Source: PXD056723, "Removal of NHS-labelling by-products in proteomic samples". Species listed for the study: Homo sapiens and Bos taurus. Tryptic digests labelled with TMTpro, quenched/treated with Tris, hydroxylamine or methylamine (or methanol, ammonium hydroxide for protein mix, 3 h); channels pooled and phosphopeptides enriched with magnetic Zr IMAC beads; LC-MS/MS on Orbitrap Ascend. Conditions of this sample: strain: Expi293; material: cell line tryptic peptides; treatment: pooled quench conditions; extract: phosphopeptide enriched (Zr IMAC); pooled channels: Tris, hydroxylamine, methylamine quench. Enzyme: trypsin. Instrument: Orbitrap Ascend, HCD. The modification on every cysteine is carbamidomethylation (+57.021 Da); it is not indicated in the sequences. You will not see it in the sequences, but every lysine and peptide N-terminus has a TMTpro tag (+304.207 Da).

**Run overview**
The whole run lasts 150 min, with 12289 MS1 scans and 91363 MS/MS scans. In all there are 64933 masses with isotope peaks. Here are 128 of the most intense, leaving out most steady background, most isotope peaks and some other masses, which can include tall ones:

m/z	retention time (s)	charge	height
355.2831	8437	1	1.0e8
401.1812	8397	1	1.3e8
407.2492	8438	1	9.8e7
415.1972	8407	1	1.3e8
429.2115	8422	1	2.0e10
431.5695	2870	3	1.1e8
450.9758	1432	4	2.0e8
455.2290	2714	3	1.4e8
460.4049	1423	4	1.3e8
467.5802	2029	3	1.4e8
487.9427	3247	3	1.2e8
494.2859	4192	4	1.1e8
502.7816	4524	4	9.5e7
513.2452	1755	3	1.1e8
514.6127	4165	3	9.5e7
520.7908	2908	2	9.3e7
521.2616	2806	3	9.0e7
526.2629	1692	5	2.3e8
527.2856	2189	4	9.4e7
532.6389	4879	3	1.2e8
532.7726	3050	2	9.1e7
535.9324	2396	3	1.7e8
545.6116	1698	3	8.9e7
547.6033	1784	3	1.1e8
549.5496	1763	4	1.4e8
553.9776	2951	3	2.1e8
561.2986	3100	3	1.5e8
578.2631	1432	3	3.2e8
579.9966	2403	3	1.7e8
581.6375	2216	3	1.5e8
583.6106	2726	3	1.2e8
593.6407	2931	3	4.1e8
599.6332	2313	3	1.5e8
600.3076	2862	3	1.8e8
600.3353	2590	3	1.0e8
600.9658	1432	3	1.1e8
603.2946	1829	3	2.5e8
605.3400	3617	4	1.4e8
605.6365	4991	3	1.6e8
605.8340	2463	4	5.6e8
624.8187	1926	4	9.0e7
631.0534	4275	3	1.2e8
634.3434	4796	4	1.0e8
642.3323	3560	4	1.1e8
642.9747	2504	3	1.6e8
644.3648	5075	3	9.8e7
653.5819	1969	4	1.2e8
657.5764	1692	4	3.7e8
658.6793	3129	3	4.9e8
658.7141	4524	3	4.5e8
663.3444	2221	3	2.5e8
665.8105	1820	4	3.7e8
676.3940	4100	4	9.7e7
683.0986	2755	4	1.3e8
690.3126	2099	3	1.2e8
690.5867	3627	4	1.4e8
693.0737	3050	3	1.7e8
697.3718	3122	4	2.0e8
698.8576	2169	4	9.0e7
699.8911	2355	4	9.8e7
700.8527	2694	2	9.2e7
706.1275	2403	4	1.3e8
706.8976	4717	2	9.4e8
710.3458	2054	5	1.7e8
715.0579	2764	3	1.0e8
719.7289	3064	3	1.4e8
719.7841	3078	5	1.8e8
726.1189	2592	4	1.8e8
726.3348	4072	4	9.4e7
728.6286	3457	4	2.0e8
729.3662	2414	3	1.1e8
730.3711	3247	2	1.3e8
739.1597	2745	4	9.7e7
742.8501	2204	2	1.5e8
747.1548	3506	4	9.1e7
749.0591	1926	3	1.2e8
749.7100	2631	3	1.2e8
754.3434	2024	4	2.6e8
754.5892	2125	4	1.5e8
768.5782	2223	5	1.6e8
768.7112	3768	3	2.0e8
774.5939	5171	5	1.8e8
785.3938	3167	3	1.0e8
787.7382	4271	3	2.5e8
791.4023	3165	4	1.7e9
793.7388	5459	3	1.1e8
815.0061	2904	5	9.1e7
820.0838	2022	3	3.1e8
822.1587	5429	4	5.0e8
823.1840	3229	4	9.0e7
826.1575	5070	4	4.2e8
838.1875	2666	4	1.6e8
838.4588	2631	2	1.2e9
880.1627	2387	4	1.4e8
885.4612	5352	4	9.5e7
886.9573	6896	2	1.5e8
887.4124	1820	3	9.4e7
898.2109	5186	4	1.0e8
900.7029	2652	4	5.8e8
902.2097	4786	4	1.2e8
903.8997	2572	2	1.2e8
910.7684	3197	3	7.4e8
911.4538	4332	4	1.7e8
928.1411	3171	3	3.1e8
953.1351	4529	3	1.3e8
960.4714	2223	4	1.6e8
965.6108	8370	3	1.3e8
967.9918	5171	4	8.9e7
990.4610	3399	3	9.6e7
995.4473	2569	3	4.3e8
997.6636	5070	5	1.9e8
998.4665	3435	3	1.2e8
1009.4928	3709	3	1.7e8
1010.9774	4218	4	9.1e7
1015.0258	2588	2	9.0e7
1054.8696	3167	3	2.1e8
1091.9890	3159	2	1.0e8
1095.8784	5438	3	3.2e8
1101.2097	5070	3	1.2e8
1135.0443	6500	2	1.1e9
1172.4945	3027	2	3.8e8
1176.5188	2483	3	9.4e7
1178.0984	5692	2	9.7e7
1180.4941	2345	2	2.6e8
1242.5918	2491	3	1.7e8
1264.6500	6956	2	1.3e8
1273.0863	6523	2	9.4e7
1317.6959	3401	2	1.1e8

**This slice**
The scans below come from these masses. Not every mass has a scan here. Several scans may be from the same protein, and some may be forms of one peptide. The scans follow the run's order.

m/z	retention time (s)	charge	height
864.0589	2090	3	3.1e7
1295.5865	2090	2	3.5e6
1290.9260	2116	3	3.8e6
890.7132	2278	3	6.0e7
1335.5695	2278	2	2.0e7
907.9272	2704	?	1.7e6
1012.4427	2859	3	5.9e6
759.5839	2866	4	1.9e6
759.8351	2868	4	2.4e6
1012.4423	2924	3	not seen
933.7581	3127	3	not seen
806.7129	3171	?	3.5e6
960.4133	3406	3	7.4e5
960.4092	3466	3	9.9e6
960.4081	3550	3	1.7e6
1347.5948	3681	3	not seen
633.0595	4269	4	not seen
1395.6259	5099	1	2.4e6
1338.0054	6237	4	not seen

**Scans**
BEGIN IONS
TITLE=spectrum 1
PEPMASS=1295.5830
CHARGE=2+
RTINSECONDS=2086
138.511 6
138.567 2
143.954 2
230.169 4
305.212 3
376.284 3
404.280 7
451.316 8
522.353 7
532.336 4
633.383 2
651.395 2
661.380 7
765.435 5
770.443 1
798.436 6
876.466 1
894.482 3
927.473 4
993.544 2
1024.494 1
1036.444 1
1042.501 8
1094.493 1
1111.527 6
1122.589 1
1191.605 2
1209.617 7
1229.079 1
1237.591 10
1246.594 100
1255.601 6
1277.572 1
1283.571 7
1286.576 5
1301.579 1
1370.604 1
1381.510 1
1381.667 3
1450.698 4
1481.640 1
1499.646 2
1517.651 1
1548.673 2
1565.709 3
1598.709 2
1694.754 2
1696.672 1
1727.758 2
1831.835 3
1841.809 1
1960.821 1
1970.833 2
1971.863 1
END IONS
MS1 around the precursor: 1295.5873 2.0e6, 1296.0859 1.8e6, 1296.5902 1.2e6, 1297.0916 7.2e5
Best candidate: VQEHEDS(+79.97)GDSEVENEAK - 98%
Peak identities:
tag ion 305.212
a1 376.284
b1 404.280
y1 451.316
y2 522.353
b2 532.336
a3 633.383
y3 651.395
b3 661.380
y4 765.435
a4 770.443
b4 798.436
y5-H2O 876.466
y5 894.482
b5 927.473
y6 993.544
b6-H2O 1024.494
b6 1042.501
b7-H3PO4 1111.527
y7 1122.589
y8-H2O 1191.605
y8 1209.617
precursor-H3PO4++ 1246.594
b9-H3PO4 1283.571
precursor-H2O++ 1286.576
b10-H3PO4 1370.604
y10 1381.667
y11-H3PO4 1450.698
b11-H3PO4 1499.646
y11 1548.673
y12-H3PO4 1565.709
b12-H3PO4 1598.709
y13-H3PO4 1694.754
b13-H3PO4 1727.758
b14-H3PO4 1841.809
b15-H3PO4 1970.833

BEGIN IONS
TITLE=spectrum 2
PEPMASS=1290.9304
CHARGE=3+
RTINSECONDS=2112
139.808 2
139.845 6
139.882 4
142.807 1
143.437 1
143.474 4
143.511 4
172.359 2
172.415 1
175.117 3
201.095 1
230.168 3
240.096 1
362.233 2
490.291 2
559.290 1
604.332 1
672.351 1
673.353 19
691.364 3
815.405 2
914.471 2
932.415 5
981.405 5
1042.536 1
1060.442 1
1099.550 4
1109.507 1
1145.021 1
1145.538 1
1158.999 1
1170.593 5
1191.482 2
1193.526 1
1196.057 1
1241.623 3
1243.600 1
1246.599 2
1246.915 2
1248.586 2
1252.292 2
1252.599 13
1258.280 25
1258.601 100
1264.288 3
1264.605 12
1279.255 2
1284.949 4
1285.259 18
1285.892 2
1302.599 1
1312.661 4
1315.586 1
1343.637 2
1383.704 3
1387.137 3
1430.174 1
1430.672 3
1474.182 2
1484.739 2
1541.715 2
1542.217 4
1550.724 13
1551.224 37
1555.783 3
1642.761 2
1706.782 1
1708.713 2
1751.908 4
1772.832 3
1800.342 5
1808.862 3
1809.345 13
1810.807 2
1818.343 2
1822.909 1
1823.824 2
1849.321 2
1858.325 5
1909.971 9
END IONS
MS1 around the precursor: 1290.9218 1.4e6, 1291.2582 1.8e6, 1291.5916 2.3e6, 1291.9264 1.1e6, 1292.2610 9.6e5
Best candidate: GGAGGS(+79.97)PGSSSGSGSSREDSAPVATAAAAGQVQQQQQR - 50%; GGAGGSPGS(+79.97)SSGSGSSREDSAPVATAAAAGQVQQQQQR - 25%; GGAGGSPGSS(+79.97)SGSGSSREDSAPVATAAAAGQVQQQQQR - 5%; GGAGGSPGSSS(+79.97)GSGSSREDSAPVATAAAAGQVQQQQQR - 5%
Peak identities for the first candidate:
y1 175.117
b1 362.233
b3 490.291
y4 559.290
b5 604.332
b6-H3PO4 673.353
y6 815.405
y7 914.471
b19-H3PO4++ 932.415
b19++ 981.405
y8 1042.536
b21++ 1060.442
y9 1099.550
b23-H3PO4++ 1109.507
b24-H3PO4++ 1145.021
b12-H3PO4 1145.538
y10 1170.593
y11 1241.623
precursor-H3PO4+++ 1258.280
precursor-NH3+++ 1285.259
y12 1312.661
b27++ 1315.586
y13 1383.704
y29++ 1430.174
y29++ isotope 1430.672
y14 1484.739
y32-H2O++ 1541.715
y32-NH3++ 1542.217
y32++ 1550.724
y32++ isotope 1551.224
y15 1555.783
y17 1751.908
y19 1909.971

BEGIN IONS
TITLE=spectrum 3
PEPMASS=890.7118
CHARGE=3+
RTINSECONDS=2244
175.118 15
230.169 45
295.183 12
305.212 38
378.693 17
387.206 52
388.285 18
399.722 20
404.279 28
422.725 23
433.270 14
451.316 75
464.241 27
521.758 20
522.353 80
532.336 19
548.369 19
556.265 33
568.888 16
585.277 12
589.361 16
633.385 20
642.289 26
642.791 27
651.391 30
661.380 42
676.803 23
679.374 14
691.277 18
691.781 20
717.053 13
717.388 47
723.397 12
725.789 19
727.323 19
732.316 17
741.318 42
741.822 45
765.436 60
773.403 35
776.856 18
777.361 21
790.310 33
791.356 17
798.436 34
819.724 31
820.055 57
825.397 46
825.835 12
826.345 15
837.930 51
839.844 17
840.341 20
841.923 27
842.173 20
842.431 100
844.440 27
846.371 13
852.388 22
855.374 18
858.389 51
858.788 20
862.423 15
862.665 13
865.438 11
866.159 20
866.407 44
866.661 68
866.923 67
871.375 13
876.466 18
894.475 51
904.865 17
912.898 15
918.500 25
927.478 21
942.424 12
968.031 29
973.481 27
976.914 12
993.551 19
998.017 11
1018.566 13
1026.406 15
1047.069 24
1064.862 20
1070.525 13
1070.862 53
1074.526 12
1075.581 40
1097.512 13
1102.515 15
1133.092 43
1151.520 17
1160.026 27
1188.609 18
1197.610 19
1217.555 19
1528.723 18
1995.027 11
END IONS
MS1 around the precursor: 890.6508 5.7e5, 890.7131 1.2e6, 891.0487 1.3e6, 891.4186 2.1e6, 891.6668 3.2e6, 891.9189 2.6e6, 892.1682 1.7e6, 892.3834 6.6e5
Relative to scan 1, the neutral mass is about 79.96 Da heavier. Recurring here: that scan's b4, b5, y1, y2, y3, y4, y5 and y6.
Best candidate: VQEHEDS(+79.97)GDS(+79.97)EVENEAK - 99%
Peak identities:
tag ion 305.212
b4++ 399.722
b1 404.279
y1 451.316
b5++ 464.241
b6++ 521.758
y2 522.353
b2 532.336
b7-H3PO4++ 556.265
a3 633.385
b9-H3PO4++ 642.289
b9-H3PO4++ isotope 642.791
y3 651.391
b3 661.380
b9++ 691.277
b9++ isotope 691.781
b10-H3PO4++ 725.789
y4 765.436
b11-H3PO4++ 790.310
b4 798.436
b12-H3PO4++ 839.844
b12-H3PO4++ isotope 840.341
y5-H2O 876.466
y5 894.475
b5 927.478
y6 993.551

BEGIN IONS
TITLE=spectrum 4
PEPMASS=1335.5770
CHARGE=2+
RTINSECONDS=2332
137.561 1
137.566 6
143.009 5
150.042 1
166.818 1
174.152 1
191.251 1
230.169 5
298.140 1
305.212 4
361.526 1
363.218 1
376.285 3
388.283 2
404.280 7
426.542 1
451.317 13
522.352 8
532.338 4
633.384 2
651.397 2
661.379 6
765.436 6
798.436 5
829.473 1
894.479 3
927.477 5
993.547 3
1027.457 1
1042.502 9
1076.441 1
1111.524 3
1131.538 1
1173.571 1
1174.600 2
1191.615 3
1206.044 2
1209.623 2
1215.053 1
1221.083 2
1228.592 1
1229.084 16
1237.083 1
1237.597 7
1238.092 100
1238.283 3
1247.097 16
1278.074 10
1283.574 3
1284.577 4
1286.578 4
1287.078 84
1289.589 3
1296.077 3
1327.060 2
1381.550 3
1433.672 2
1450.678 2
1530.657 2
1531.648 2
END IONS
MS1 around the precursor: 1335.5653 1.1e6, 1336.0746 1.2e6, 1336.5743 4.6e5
The same neutral mass as scan 3, in a different charge state. Shared peaks include scan 3's b4, b5, y1, y2, y3, y4, y5 and y6.
Best candidate: VQEHEDS(+79.97)GDS(+79.97)EVENEAK - 99%
Peak identities:
tag ion 305.212
a1 376.285
b1 404.280
y1 451.317
y2 522.352
b2 532.338
a3 633.384
y3 651.397
b3 661.379
y4 765.436
b4 798.436
y5 894.479
b5 927.477
y6 993.547
b6 1042.502
b7-H3PO4 1111.524
y8-H3PO4 1191.615
b9-H3PO4 1283.574
b9-H3PO4 isotope 1284.577
precursor-H3PO4++ 1286.578
y8 1289.589
precursor-NH3++ 1327.060
b9 1381.550
y11-H3PO4 1530.657
y11-H3PO4 isotope 1531.648

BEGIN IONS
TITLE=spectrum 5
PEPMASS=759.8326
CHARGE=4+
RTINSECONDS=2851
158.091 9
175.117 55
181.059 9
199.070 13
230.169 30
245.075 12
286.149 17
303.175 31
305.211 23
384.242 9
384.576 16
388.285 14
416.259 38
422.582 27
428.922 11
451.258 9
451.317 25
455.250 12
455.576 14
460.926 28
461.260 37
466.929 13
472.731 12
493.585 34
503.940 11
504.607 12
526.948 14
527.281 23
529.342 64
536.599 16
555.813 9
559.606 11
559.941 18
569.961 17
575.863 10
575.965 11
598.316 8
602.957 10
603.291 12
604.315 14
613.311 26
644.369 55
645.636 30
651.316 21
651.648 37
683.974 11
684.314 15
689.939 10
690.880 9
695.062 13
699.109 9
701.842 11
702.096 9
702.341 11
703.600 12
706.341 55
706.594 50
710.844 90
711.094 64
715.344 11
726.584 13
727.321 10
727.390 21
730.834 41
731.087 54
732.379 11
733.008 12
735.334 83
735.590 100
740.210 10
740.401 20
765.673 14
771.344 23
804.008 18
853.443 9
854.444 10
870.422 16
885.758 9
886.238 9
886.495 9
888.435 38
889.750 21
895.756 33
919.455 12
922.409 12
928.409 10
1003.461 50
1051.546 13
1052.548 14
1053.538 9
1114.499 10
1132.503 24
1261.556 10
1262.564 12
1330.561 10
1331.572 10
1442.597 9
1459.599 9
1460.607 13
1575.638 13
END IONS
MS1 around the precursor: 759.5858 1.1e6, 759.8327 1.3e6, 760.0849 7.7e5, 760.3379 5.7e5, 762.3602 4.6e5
Best candidate: RKTSS(+79.97)DDES(+79.97)EEDEDDLLQR at M+1 - 45%; RKTS(+79.97)SDDES(+79.97)EEDEDDLLQR at M+1 - 40%; RKT(+79.97)SSDDES(+79.97)EEDEDDLLQR at M+1 - 10%
Peak identities for the first candidate:
y1-NH3 158.091
y1 175.117
y2-NH3 286.149
y2 303.175
tag ion 305.211
y3 416.259
b7+++ 493.585
y4 529.342
b8+++ 536.599
b5-H3PO4++ 575.863
y5 644.369
b7-H3PO4++ 690.880
y7-H2O 870.422
y7 888.435
y8 1003.461
y9-H2O 1114.499
y9 1132.503
y10 1261.556
y10 isotope 1262.564
y11-H3PO4 1330.561
y11-H3PO4 isotope 1331.572
y12-H3PO4 1459.599
y12-H3PO4 isotope 1460.607

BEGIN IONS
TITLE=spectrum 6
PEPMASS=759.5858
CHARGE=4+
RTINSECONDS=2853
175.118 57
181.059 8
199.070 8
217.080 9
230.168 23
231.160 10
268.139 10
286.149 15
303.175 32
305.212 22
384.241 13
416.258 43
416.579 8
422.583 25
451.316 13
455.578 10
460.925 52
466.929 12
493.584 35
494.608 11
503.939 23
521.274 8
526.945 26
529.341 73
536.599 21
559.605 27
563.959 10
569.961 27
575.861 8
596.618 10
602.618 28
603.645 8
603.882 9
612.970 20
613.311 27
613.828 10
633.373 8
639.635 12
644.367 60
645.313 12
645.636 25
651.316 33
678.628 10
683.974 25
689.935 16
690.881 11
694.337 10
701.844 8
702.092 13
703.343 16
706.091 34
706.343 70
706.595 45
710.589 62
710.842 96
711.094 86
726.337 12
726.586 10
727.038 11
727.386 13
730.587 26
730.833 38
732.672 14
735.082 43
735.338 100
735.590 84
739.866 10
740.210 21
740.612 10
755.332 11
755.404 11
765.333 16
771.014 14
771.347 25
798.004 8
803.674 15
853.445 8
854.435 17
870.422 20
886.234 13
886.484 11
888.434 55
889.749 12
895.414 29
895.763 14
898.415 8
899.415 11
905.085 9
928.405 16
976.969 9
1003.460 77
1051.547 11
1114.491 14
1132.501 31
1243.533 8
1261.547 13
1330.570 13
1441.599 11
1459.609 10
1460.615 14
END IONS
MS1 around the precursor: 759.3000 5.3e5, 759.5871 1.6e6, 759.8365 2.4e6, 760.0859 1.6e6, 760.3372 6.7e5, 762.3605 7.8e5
Best candidate: RKTS(+79.97)SDDES(+79.97)EEDEDDLLQR - 45%; RKTSS(+79.97)DDES(+79.97)EEDEDDLLQR - 45%; RKT(+79.97)SSDDES(+79.97)EEDEDDLLQR - 10%
Peak identities for the first candidate:
y1 175.118
b1++ 231.160
y2-NH3 286.149
y2 303.175
tag ion 305.212
y3 416.258
b7+++ 493.584
y4 529.341
b8+++ 536.599
b5-H3PO4++ 575.861
b6-H3PO4++ 633.373
y5 644.367
b7-H3PO4++ 690.881
b7++ 739.866
precursor-NH3++++ 755.332
b8-H3PO4++ 755.404
y7-H2O 870.422
y7 888.434
y8 1003.460
y9-H2O 1114.491
y9 1132.501
y10-H2O 1243.533
y10 1261.547
y11-H3PO4 1330.570
y12-H3PO4 1459.609
y12-H3PO4 isotope 1460.615

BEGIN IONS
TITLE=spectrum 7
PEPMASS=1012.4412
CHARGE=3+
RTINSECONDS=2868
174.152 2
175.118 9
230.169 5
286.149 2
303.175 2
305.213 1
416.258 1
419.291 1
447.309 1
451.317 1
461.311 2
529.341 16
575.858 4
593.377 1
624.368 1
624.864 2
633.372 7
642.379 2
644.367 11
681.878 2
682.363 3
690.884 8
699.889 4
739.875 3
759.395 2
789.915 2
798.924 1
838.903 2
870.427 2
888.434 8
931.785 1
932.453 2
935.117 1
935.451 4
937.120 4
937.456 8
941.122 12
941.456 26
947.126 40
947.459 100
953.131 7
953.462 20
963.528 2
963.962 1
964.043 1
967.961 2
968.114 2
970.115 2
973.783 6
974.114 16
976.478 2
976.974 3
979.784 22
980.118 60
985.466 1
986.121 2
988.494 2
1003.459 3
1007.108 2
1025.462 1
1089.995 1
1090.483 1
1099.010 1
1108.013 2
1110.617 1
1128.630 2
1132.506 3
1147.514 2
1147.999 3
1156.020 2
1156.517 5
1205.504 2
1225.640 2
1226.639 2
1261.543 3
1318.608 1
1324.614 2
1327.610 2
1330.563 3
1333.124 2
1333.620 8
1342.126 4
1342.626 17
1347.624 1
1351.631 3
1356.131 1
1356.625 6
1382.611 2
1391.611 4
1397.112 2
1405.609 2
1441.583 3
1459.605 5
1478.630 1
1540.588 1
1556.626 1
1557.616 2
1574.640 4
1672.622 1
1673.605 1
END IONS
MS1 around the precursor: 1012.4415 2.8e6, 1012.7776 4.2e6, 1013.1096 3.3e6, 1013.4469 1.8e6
Best candidate: RKTSS(+79.97)DDES(+79.97)EEDEDDLLQR - 50%; RKTS(+79.97)SDDES(+79.97)EEDEDDLLQR - 35%; RKT(+79.97)SSDDES(+79.97)EEDEDDLLQR - 15%
Peak identities for the first candidate:
y1 175.118
y2-NH3 286.149
y2 303.175
tag ion 305.213
y3 416.258
b2++ 447.309
b1 461.311
y4 529.341
b5-H3PO4++ 575.858
b6-H3PO4++ 633.372
y5 644.367
b6++ 682.363
b7-H3PO4++ 690.884
b7++ 739.875
y6 759.395
b9-H3PO4++ 838.903
y7-H2O 870.427
y7 888.434
precursor-H3PO4+++ 979.784
precursor-H3PO4+++ isotope 980.118
y8 1003.459
b12-H3PO4++ 1025.462
y9 1132.506
y10 1261.543
y11-H3PO4 1330.563
y12-H3PO4 1459.605
y13-H3PO4 1574.640
y13 1672.622

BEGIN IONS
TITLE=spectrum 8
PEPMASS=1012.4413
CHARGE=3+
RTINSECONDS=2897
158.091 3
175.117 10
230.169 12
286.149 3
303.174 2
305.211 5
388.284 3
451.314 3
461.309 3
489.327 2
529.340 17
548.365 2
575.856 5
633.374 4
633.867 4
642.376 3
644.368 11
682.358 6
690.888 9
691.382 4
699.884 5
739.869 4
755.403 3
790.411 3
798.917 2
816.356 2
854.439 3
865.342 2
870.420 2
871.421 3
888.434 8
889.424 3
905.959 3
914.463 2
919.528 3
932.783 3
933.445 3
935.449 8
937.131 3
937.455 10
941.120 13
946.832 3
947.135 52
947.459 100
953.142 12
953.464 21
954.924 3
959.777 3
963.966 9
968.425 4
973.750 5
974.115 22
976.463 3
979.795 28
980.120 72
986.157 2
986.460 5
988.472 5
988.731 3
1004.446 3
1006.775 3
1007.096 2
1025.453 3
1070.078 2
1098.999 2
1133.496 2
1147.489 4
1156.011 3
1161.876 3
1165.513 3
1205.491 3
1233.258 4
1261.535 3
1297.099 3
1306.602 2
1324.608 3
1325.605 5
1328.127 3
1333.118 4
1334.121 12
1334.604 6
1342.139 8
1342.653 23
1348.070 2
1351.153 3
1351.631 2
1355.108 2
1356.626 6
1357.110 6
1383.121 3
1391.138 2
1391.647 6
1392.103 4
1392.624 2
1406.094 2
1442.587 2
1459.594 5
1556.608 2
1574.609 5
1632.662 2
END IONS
Best candidate: RKTSS(+79.97)DDES(+79.97)EEDEDDLLQR - 50%; RKTS(+79.97)SDDES(+79.97)EEDEDDLLQR - 30%; RKT(+79.97)SSDDES(+79.97)EEDEDDLLQR - 15%
Peak identities for the first candidate:
y1-NH3 158.091
y1 175.117
y2-NH3 286.149
y2 303.174
tag ion 305.211
b1 461.309
y4 529.340
b5-H3PO4++ 575.856
b6-H3PO4++ 633.374
y5 644.368
b6++ 682.358
b7-H3PO4++ 690.888
b7++ 739.869
b8-H3PO4++ 755.403
y7-H2O 870.420
y7-H2O isotope 871.421
y7 888.434
b12-H3PO4++ 1025.453
b14-H3PO4++ 1147.489
y10 1261.535
y12-H3PO4 1459.594

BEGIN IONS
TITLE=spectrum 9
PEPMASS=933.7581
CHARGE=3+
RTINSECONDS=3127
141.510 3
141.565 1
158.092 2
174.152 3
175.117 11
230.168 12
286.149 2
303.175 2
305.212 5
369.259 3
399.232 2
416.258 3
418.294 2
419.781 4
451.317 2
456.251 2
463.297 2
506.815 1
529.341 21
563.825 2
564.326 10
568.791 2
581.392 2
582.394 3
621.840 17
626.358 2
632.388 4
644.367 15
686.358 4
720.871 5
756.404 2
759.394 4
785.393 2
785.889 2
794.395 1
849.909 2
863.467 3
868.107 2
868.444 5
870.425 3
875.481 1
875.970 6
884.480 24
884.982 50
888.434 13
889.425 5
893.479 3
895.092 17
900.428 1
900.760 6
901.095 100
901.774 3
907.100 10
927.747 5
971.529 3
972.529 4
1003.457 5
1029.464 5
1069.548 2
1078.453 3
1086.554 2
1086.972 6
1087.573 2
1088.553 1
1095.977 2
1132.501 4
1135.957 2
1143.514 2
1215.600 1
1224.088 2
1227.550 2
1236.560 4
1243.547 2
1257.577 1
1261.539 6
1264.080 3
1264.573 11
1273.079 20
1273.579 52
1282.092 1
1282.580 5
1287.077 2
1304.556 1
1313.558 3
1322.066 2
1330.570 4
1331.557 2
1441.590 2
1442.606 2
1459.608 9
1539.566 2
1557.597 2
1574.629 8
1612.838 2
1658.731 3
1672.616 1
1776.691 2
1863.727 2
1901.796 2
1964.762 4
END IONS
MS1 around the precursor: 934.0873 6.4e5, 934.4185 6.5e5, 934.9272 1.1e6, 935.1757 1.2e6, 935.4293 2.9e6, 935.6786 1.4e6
Best candidate: KTSSDDES(+79.97)EEDEDDLLQR - 99%
Peak identities:
y1-NH3 158.092
y1 175.117
y2-NH3 286.149
y2 303.175
tag ion 305.212
b1++ 369.259
y3-NH3 399.232
y3 416.258
b2++ 419.781
b3++ 463.297
b4++ 506.815
y4 529.341
b5++ 564.326
b6++ 621.840
y5-H2O 626.358
y5 644.367
b7++ 686.358
b8-H3PO4++ 720.871
y6 759.394
b9-H3PO4++ 785.393
b9-H3PO4++ isotope 785.889
b10-H3PO4++ 849.909
y7-H2O 870.425
y7 888.434
precursor-H3PO4+++ 901.095
precursor-H2O+++ 927.747
y8 1003.457
b13-H3PO4++ 1029.464
b13++ 1078.453
b14-H3PO4++ 1086.972
y9 1132.501
b14++ 1135.957
b15-H3PO4++ 1143.514
y10 1261.539
b17-H3PO4++ 1264.080
b17-NH3++ 1304.556
y11-H3PO4 1330.570
y12-H3PO4 1459.608
y12-H2O 1539.566
y12 1557.597
y13-H3PO4 1574.629
y13 1672.616
y15-H3PO4 1776.691
y16-H3PO4 1863.727
y17-H3PO4 1964.762

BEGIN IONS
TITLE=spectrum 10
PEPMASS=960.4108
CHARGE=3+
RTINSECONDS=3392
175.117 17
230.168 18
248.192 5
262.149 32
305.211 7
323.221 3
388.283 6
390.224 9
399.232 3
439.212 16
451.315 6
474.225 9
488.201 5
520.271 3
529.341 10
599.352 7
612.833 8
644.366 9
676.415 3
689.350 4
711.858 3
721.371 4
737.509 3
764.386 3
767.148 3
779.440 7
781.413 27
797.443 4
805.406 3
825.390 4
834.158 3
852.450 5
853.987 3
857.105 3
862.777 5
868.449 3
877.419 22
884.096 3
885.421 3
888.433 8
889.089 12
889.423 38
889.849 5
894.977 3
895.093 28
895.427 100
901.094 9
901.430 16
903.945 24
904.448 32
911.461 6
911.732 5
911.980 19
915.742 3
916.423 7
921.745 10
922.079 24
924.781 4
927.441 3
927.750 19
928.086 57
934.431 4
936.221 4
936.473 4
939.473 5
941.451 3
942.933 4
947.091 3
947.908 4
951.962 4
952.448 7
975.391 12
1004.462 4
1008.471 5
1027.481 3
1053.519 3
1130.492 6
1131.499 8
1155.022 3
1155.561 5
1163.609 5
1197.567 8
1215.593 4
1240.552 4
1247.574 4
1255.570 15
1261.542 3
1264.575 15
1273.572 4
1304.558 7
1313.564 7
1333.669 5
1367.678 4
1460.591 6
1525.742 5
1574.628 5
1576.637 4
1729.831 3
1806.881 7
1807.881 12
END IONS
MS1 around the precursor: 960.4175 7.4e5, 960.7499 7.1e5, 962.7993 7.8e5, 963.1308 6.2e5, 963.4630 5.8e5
Best candidate: KTSS(+79.97)DDES(+79.97)EEDEDDLLQR - 45%; KTS(+79.97)SDDES(+79.97)EEDEDDLLQR - 35%; KT(+79.97)SSDDES(+79.97)EEDEDDLLQR - 10%
Peak identities for the first candidate:
y1 175.117
tag ion 305.211
y3-NH3 399.232
y4 529.341
b6-H3PO4++ 612.833
y5 644.366
b1 737.509
y7 888.433
precursor-H3PO4+++ 927.750
precursor-H3PO4+++ isotope 928.086
y10 1261.542
y13-H3PO4 1574.628

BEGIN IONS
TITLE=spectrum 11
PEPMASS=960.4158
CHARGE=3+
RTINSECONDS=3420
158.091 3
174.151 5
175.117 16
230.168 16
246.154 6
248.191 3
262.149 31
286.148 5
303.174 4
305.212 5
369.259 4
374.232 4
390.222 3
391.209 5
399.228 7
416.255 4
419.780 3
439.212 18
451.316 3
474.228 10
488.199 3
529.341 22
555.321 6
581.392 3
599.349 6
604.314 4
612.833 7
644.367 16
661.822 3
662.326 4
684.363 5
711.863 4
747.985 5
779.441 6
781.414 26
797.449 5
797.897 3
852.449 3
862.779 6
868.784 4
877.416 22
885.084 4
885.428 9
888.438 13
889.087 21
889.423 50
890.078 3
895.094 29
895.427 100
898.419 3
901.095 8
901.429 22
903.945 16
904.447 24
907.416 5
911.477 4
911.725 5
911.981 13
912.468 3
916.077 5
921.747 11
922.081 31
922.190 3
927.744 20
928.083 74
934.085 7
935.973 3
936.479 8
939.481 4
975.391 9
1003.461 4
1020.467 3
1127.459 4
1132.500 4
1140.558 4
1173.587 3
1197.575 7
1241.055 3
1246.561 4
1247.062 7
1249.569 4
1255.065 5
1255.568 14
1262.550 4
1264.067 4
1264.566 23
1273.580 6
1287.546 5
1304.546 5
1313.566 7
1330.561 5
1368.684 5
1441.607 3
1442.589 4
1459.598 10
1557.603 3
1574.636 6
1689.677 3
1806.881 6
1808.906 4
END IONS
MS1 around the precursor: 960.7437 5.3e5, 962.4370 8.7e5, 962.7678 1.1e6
Best candidate: KTSS(+79.97)DDES(+79.97)EEDEDDLLQR - 50%; KTS(+79.97)SDDES(+79.97)EEDEDDLLQR - 45%; KT(+79.97)SSDDES(+79.97)EEDEDDLLQR - 5%
Peak identities for the first candidate:
y1-NH3 158.091
y1 175.117
y2-NH3 286.148
y2 303.174
tag ion 305.212
b1++ 369.259
y3-NH3 399.228
y3 416.255
b2++ 419.780
y4 529.341
b5-H3PO4++ 555.321
b5++ 604.314
b6-H3PO4++ 612.833
y5 644.367
b6++ 661.822
b6++ isotope 662.326
y7 888.438
precursor-H3PO4+++ 927.744
y8 1003.461
y9 1132.500
y11-H3PO4 1330.561
y12-H3PO4 1459.598
y13-H3PO4 1574.636
y14-H3PO4 1689.677

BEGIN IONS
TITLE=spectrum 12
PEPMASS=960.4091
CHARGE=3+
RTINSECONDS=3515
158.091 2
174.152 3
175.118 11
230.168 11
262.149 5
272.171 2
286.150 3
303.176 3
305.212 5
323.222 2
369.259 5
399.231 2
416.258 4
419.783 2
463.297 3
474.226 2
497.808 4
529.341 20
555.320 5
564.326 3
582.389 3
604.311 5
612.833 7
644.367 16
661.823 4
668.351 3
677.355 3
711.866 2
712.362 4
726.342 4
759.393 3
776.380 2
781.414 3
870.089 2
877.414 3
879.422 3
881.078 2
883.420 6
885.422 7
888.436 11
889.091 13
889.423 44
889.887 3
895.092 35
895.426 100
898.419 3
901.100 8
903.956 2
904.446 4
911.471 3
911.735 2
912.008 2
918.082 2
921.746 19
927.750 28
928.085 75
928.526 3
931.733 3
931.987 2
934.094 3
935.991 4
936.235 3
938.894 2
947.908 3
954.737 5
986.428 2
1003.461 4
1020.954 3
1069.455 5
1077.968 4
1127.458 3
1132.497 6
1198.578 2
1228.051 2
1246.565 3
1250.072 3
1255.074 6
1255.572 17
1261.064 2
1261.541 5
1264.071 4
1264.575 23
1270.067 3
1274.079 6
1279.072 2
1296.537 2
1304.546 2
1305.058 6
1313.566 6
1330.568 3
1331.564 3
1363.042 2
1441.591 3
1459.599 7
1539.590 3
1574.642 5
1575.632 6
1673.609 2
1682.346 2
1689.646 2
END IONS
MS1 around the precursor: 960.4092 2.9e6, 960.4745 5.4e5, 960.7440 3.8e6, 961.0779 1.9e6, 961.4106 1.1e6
Relative to scan 9, the neutral mass is about 79.95 Da heavier. The peaks in common include that scan's y3, y4, y5, y6, y7, y8, y9 and y10. Shifted by that mass, divided by the ion's charge: that scan's b5++ to 604.311, b6++ to 661.823, b7++ to 726.342.
Best candidate: KTSS(+79.97)DDES(+79.97)EEDEDDLLQR - 85%; KTS(+79.97)SDDES(+79.97)EEDEDDLLQR - 10%
Peak identities for the first candidate:
y1-NH3 158.091
y1 175.118
y2-NH3 286.150
y2 303.176
tag ion 305.212
b1++ 369.259
y3-NH3 399.231
y3 416.258
b2++ 419.783
b3++ 463.297
b4-H3PO4++ 497.808
y4 529.341
b5-H3PO4++ 555.320
b5++ 604.311
b6-H3PO4++ 612.833
y5 644.367
b6++ 661.823
b7-H3PO4++ 677.355
b7++ 726.342
y6 759.393
y7 888.436
precursor-H3PO4+++ 927.750
precursor-H3PO4+++ isotope 928.085
precursor-NH3+++ 954.737
y8-NH3 986.428
y8 1003.461
y9 1132.497
y10 1261.541
y11-H3PO4 1330.568
y11-H3PO4 isotope 1331.564
y12-H3PO4 1459.599
y13-H3PO4 1574.642
y13-H3PO4 isotope 1575.632
y14-H3PO4 1689.646

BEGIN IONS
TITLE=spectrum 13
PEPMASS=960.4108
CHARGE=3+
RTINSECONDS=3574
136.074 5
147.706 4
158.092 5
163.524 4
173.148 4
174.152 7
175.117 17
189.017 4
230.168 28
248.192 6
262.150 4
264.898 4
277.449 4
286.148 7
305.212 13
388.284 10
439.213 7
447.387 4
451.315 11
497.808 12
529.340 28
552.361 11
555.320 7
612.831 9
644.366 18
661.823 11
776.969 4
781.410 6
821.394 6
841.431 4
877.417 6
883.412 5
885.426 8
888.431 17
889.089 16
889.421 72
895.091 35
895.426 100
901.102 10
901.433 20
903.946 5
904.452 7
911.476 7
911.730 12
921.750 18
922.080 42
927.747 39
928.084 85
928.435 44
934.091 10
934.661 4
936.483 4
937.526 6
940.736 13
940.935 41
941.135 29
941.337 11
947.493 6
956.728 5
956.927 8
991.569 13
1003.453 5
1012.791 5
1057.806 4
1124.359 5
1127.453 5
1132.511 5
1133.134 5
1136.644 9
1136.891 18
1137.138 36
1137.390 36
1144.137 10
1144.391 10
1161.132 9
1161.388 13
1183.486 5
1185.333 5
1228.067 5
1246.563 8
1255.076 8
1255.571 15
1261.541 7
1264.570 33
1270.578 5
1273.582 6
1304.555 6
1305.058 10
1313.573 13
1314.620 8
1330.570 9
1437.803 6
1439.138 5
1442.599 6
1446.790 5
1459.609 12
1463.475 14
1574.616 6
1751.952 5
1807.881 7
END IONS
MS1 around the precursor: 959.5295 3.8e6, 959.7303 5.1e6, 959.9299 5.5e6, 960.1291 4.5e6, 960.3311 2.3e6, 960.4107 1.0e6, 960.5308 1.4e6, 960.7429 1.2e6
The same precursor as scan 12. The peaks in common include scan 12's b6++, y1, y4, y5, y7, y8, y9 and y10.
Best candidate: KTSS(+79.97)DDES(+79.97)EEDEDDLLQR - 55%; KTS(+79.97)SDDES(+79.97)EEDEDDLLQR - 30%; KT(+79.97)SSDDES(+79.97)EEDEDDLLQR - 10%
Peak identities for the first candidate:
y1-NH3 158.092
y1 175.117
y2-NH3 286.148
tag ion 305.212
b4-H3PO4++ 497.808
y4 529.340
b5-H3PO4++ 555.320
b6-H3PO4++ 612.831
y5 644.366
b6++ 661.823
y7 888.431
precursor-H3PO4+++ 927.747
precursor-H3PO4+++ isotope 928.084
y8 1003.453
y9 1132.511
b15-H3PO4++ 1183.486
y10 1261.541
y11-H3PO4 1330.570
y12-H3PO4 1459.609
y13-H3PO4 1574.616

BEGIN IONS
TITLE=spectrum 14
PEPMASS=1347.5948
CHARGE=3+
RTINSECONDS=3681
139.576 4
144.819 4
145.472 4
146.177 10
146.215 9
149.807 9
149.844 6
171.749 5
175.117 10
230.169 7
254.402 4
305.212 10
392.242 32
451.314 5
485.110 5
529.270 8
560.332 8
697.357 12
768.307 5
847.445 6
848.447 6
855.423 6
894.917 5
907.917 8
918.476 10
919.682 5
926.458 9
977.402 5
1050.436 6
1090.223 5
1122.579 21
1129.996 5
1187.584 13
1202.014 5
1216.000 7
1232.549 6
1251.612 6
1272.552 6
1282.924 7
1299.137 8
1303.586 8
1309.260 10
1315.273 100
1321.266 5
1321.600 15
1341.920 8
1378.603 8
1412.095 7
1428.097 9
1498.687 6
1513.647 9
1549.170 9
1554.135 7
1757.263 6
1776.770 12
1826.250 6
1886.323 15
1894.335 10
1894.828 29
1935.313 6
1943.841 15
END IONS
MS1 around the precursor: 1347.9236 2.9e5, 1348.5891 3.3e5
Best candidate: SPASAEAPGDSGERS(+79.97)EGEAMEICSEPVAASPAPAGER - 50%; SPASAEAPGDS(+79.97)GERSEGEAMEICSEPVAASPAPAGER - 35%
Peak identities for the first candidate:
y1 175.117
tag ion 305.212
b1 392.242
y5 529.270
b3 560.332
y7 697.357
b6 847.445
b6 isotope 848.447
y9 855.423
b16-H3PO4++ 907.917
b7 918.476
y10 926.458
y12 1122.579
b10 1187.584
y13 1251.612
precursor-NH3+++ 1341.920
y27-H3PO4++ 1378.603
y15 1498.687
b27-H2O++ 1549.170
b16-H2O 1894.828

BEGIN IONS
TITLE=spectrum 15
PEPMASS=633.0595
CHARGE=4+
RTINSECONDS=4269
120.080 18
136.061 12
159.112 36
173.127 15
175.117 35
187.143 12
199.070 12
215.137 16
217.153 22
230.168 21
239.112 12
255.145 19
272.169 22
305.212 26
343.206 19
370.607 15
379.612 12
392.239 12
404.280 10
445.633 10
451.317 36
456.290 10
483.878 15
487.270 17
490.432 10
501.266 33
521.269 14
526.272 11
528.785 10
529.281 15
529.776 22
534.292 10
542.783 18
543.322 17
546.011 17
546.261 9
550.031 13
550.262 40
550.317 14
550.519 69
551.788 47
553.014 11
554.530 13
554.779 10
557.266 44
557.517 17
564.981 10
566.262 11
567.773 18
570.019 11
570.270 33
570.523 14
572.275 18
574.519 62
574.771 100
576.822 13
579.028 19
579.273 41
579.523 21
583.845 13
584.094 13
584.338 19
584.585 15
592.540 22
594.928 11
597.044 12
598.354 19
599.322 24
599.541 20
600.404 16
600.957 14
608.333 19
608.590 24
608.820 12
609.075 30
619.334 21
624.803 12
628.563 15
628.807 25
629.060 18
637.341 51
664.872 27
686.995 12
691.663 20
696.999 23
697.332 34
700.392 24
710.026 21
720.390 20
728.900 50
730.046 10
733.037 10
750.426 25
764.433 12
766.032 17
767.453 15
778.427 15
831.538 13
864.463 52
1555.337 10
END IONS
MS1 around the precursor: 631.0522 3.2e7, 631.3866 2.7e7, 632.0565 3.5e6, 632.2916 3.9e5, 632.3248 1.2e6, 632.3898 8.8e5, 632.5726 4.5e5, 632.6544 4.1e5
Best candidate: SASSLNHTILAGVHS(+79.97)NDHSVV - 65%; SASSLNHTILAGVHSNDHS(+79.97)VV - 35%
Peak identities for the first candidate:
y2 217.153
tag ion 305.212
b1 392.239
b7++ 501.266
b8-H2O++ 542.783
b3 550.317
b8++ 551.788
b14+++ 564.981
b9-H2O++ 599.322
b9++ 608.333
b4-H2O 619.334
precursor-H2O++++ 628.563
precursor-NH3++++ 628.807
precursor-NH3++++ isotope 629.060
b4 637.341
b10++ 664.872
b17+++ 696.999
b17+++ isotope 697.332
b11++ 700.392
b12-NH3++ 720.390
b12++ 728.900
b5 750.426
b13++ 778.427
b6 864.463

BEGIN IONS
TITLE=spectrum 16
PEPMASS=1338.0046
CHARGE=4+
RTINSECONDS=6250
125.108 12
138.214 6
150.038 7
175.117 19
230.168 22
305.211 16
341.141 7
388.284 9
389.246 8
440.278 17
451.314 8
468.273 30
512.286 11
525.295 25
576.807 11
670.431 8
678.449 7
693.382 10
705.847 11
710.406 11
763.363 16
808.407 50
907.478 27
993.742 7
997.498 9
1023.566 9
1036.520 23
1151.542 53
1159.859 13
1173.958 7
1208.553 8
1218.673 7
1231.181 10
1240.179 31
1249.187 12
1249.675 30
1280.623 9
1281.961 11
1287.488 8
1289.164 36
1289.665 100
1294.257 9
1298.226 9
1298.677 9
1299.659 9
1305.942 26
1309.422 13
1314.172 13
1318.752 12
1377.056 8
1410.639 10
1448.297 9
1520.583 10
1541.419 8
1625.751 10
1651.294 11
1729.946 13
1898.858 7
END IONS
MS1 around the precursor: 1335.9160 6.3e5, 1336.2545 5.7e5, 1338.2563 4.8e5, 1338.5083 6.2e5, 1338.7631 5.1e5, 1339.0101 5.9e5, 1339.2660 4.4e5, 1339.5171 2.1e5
Best candidate: no confident match

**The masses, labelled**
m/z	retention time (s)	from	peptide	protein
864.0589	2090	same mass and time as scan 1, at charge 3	VQEHEDS(+79.97)GDSEVENEAK	UTP18
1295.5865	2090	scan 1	VQEHEDS(+79.97)GDSEVENEAK	UTP18
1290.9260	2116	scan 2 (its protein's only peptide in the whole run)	GGAGGS(+79.97)PGSSSGSGSSREDSAPVATAAAAGQVQQQQQR (site uncertain)	PPP1R14C (rests on one peptide)
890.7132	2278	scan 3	VQEHEDS(+79.97)GDS(+79.97)EVENEAK	UTP18
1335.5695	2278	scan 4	VQEHEDS(+79.97)GDS(+79.97)EVENEAK	UTP18
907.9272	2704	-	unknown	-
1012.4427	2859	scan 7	RKTSS(+79.97)DDES(+79.97)EEDEDDLLQR (site uncertain)	UTP18
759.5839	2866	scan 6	RKTS(+79.97)SDDES(+79.97)EEDEDDLLQR (site uncertain)	UTP18
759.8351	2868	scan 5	RKTSS(+79.97)DDES(+79.97)EEDEDDLLQR at M+1 (site uncertain)	UTP18
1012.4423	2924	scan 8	RKTSS(+79.97)DDES(+79.97)EEDEDDLLQR (site uncertain)	UTP18
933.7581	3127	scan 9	KTSSDDES(+79.97)EEDEDDLLQR	UTP18
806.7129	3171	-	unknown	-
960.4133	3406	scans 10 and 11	KTSS(+79.97)DDES(+79.97)EEDEDDLLQR (site uncertain)	UTP18
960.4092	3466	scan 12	KTSS(+79.97)DDES(+79.97)EEDEDDLLQR (site uncertain)	UTP18
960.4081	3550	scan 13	KTSS(+79.97)DDES(+79.97)EEDEDDLLQR (site uncertain)	UTP18
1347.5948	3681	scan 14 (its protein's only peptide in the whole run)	SPASAEAPGDSGERS(+79.97)EGEAMEICSEPVAASPAPAGER (site uncertain)	ZNF511 (rests on one peptide)
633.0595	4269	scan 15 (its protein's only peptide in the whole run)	SASSLNHTILAGVHS(+79.97)NDHSVV (site uncertain)	LPAR1 (rests on one peptide)
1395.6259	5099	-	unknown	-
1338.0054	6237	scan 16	unknown	-

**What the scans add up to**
- Scans 1, 3, 4, 5, 6, 7, 8, 9, 10, 11, 12 and 13: 3 peptides of U3 small nucleolar RNA-associated protein 18 homolog (UTP18, Q9Y5J1). These scans cover residues 115-131 and 202-220 of its 556 residues.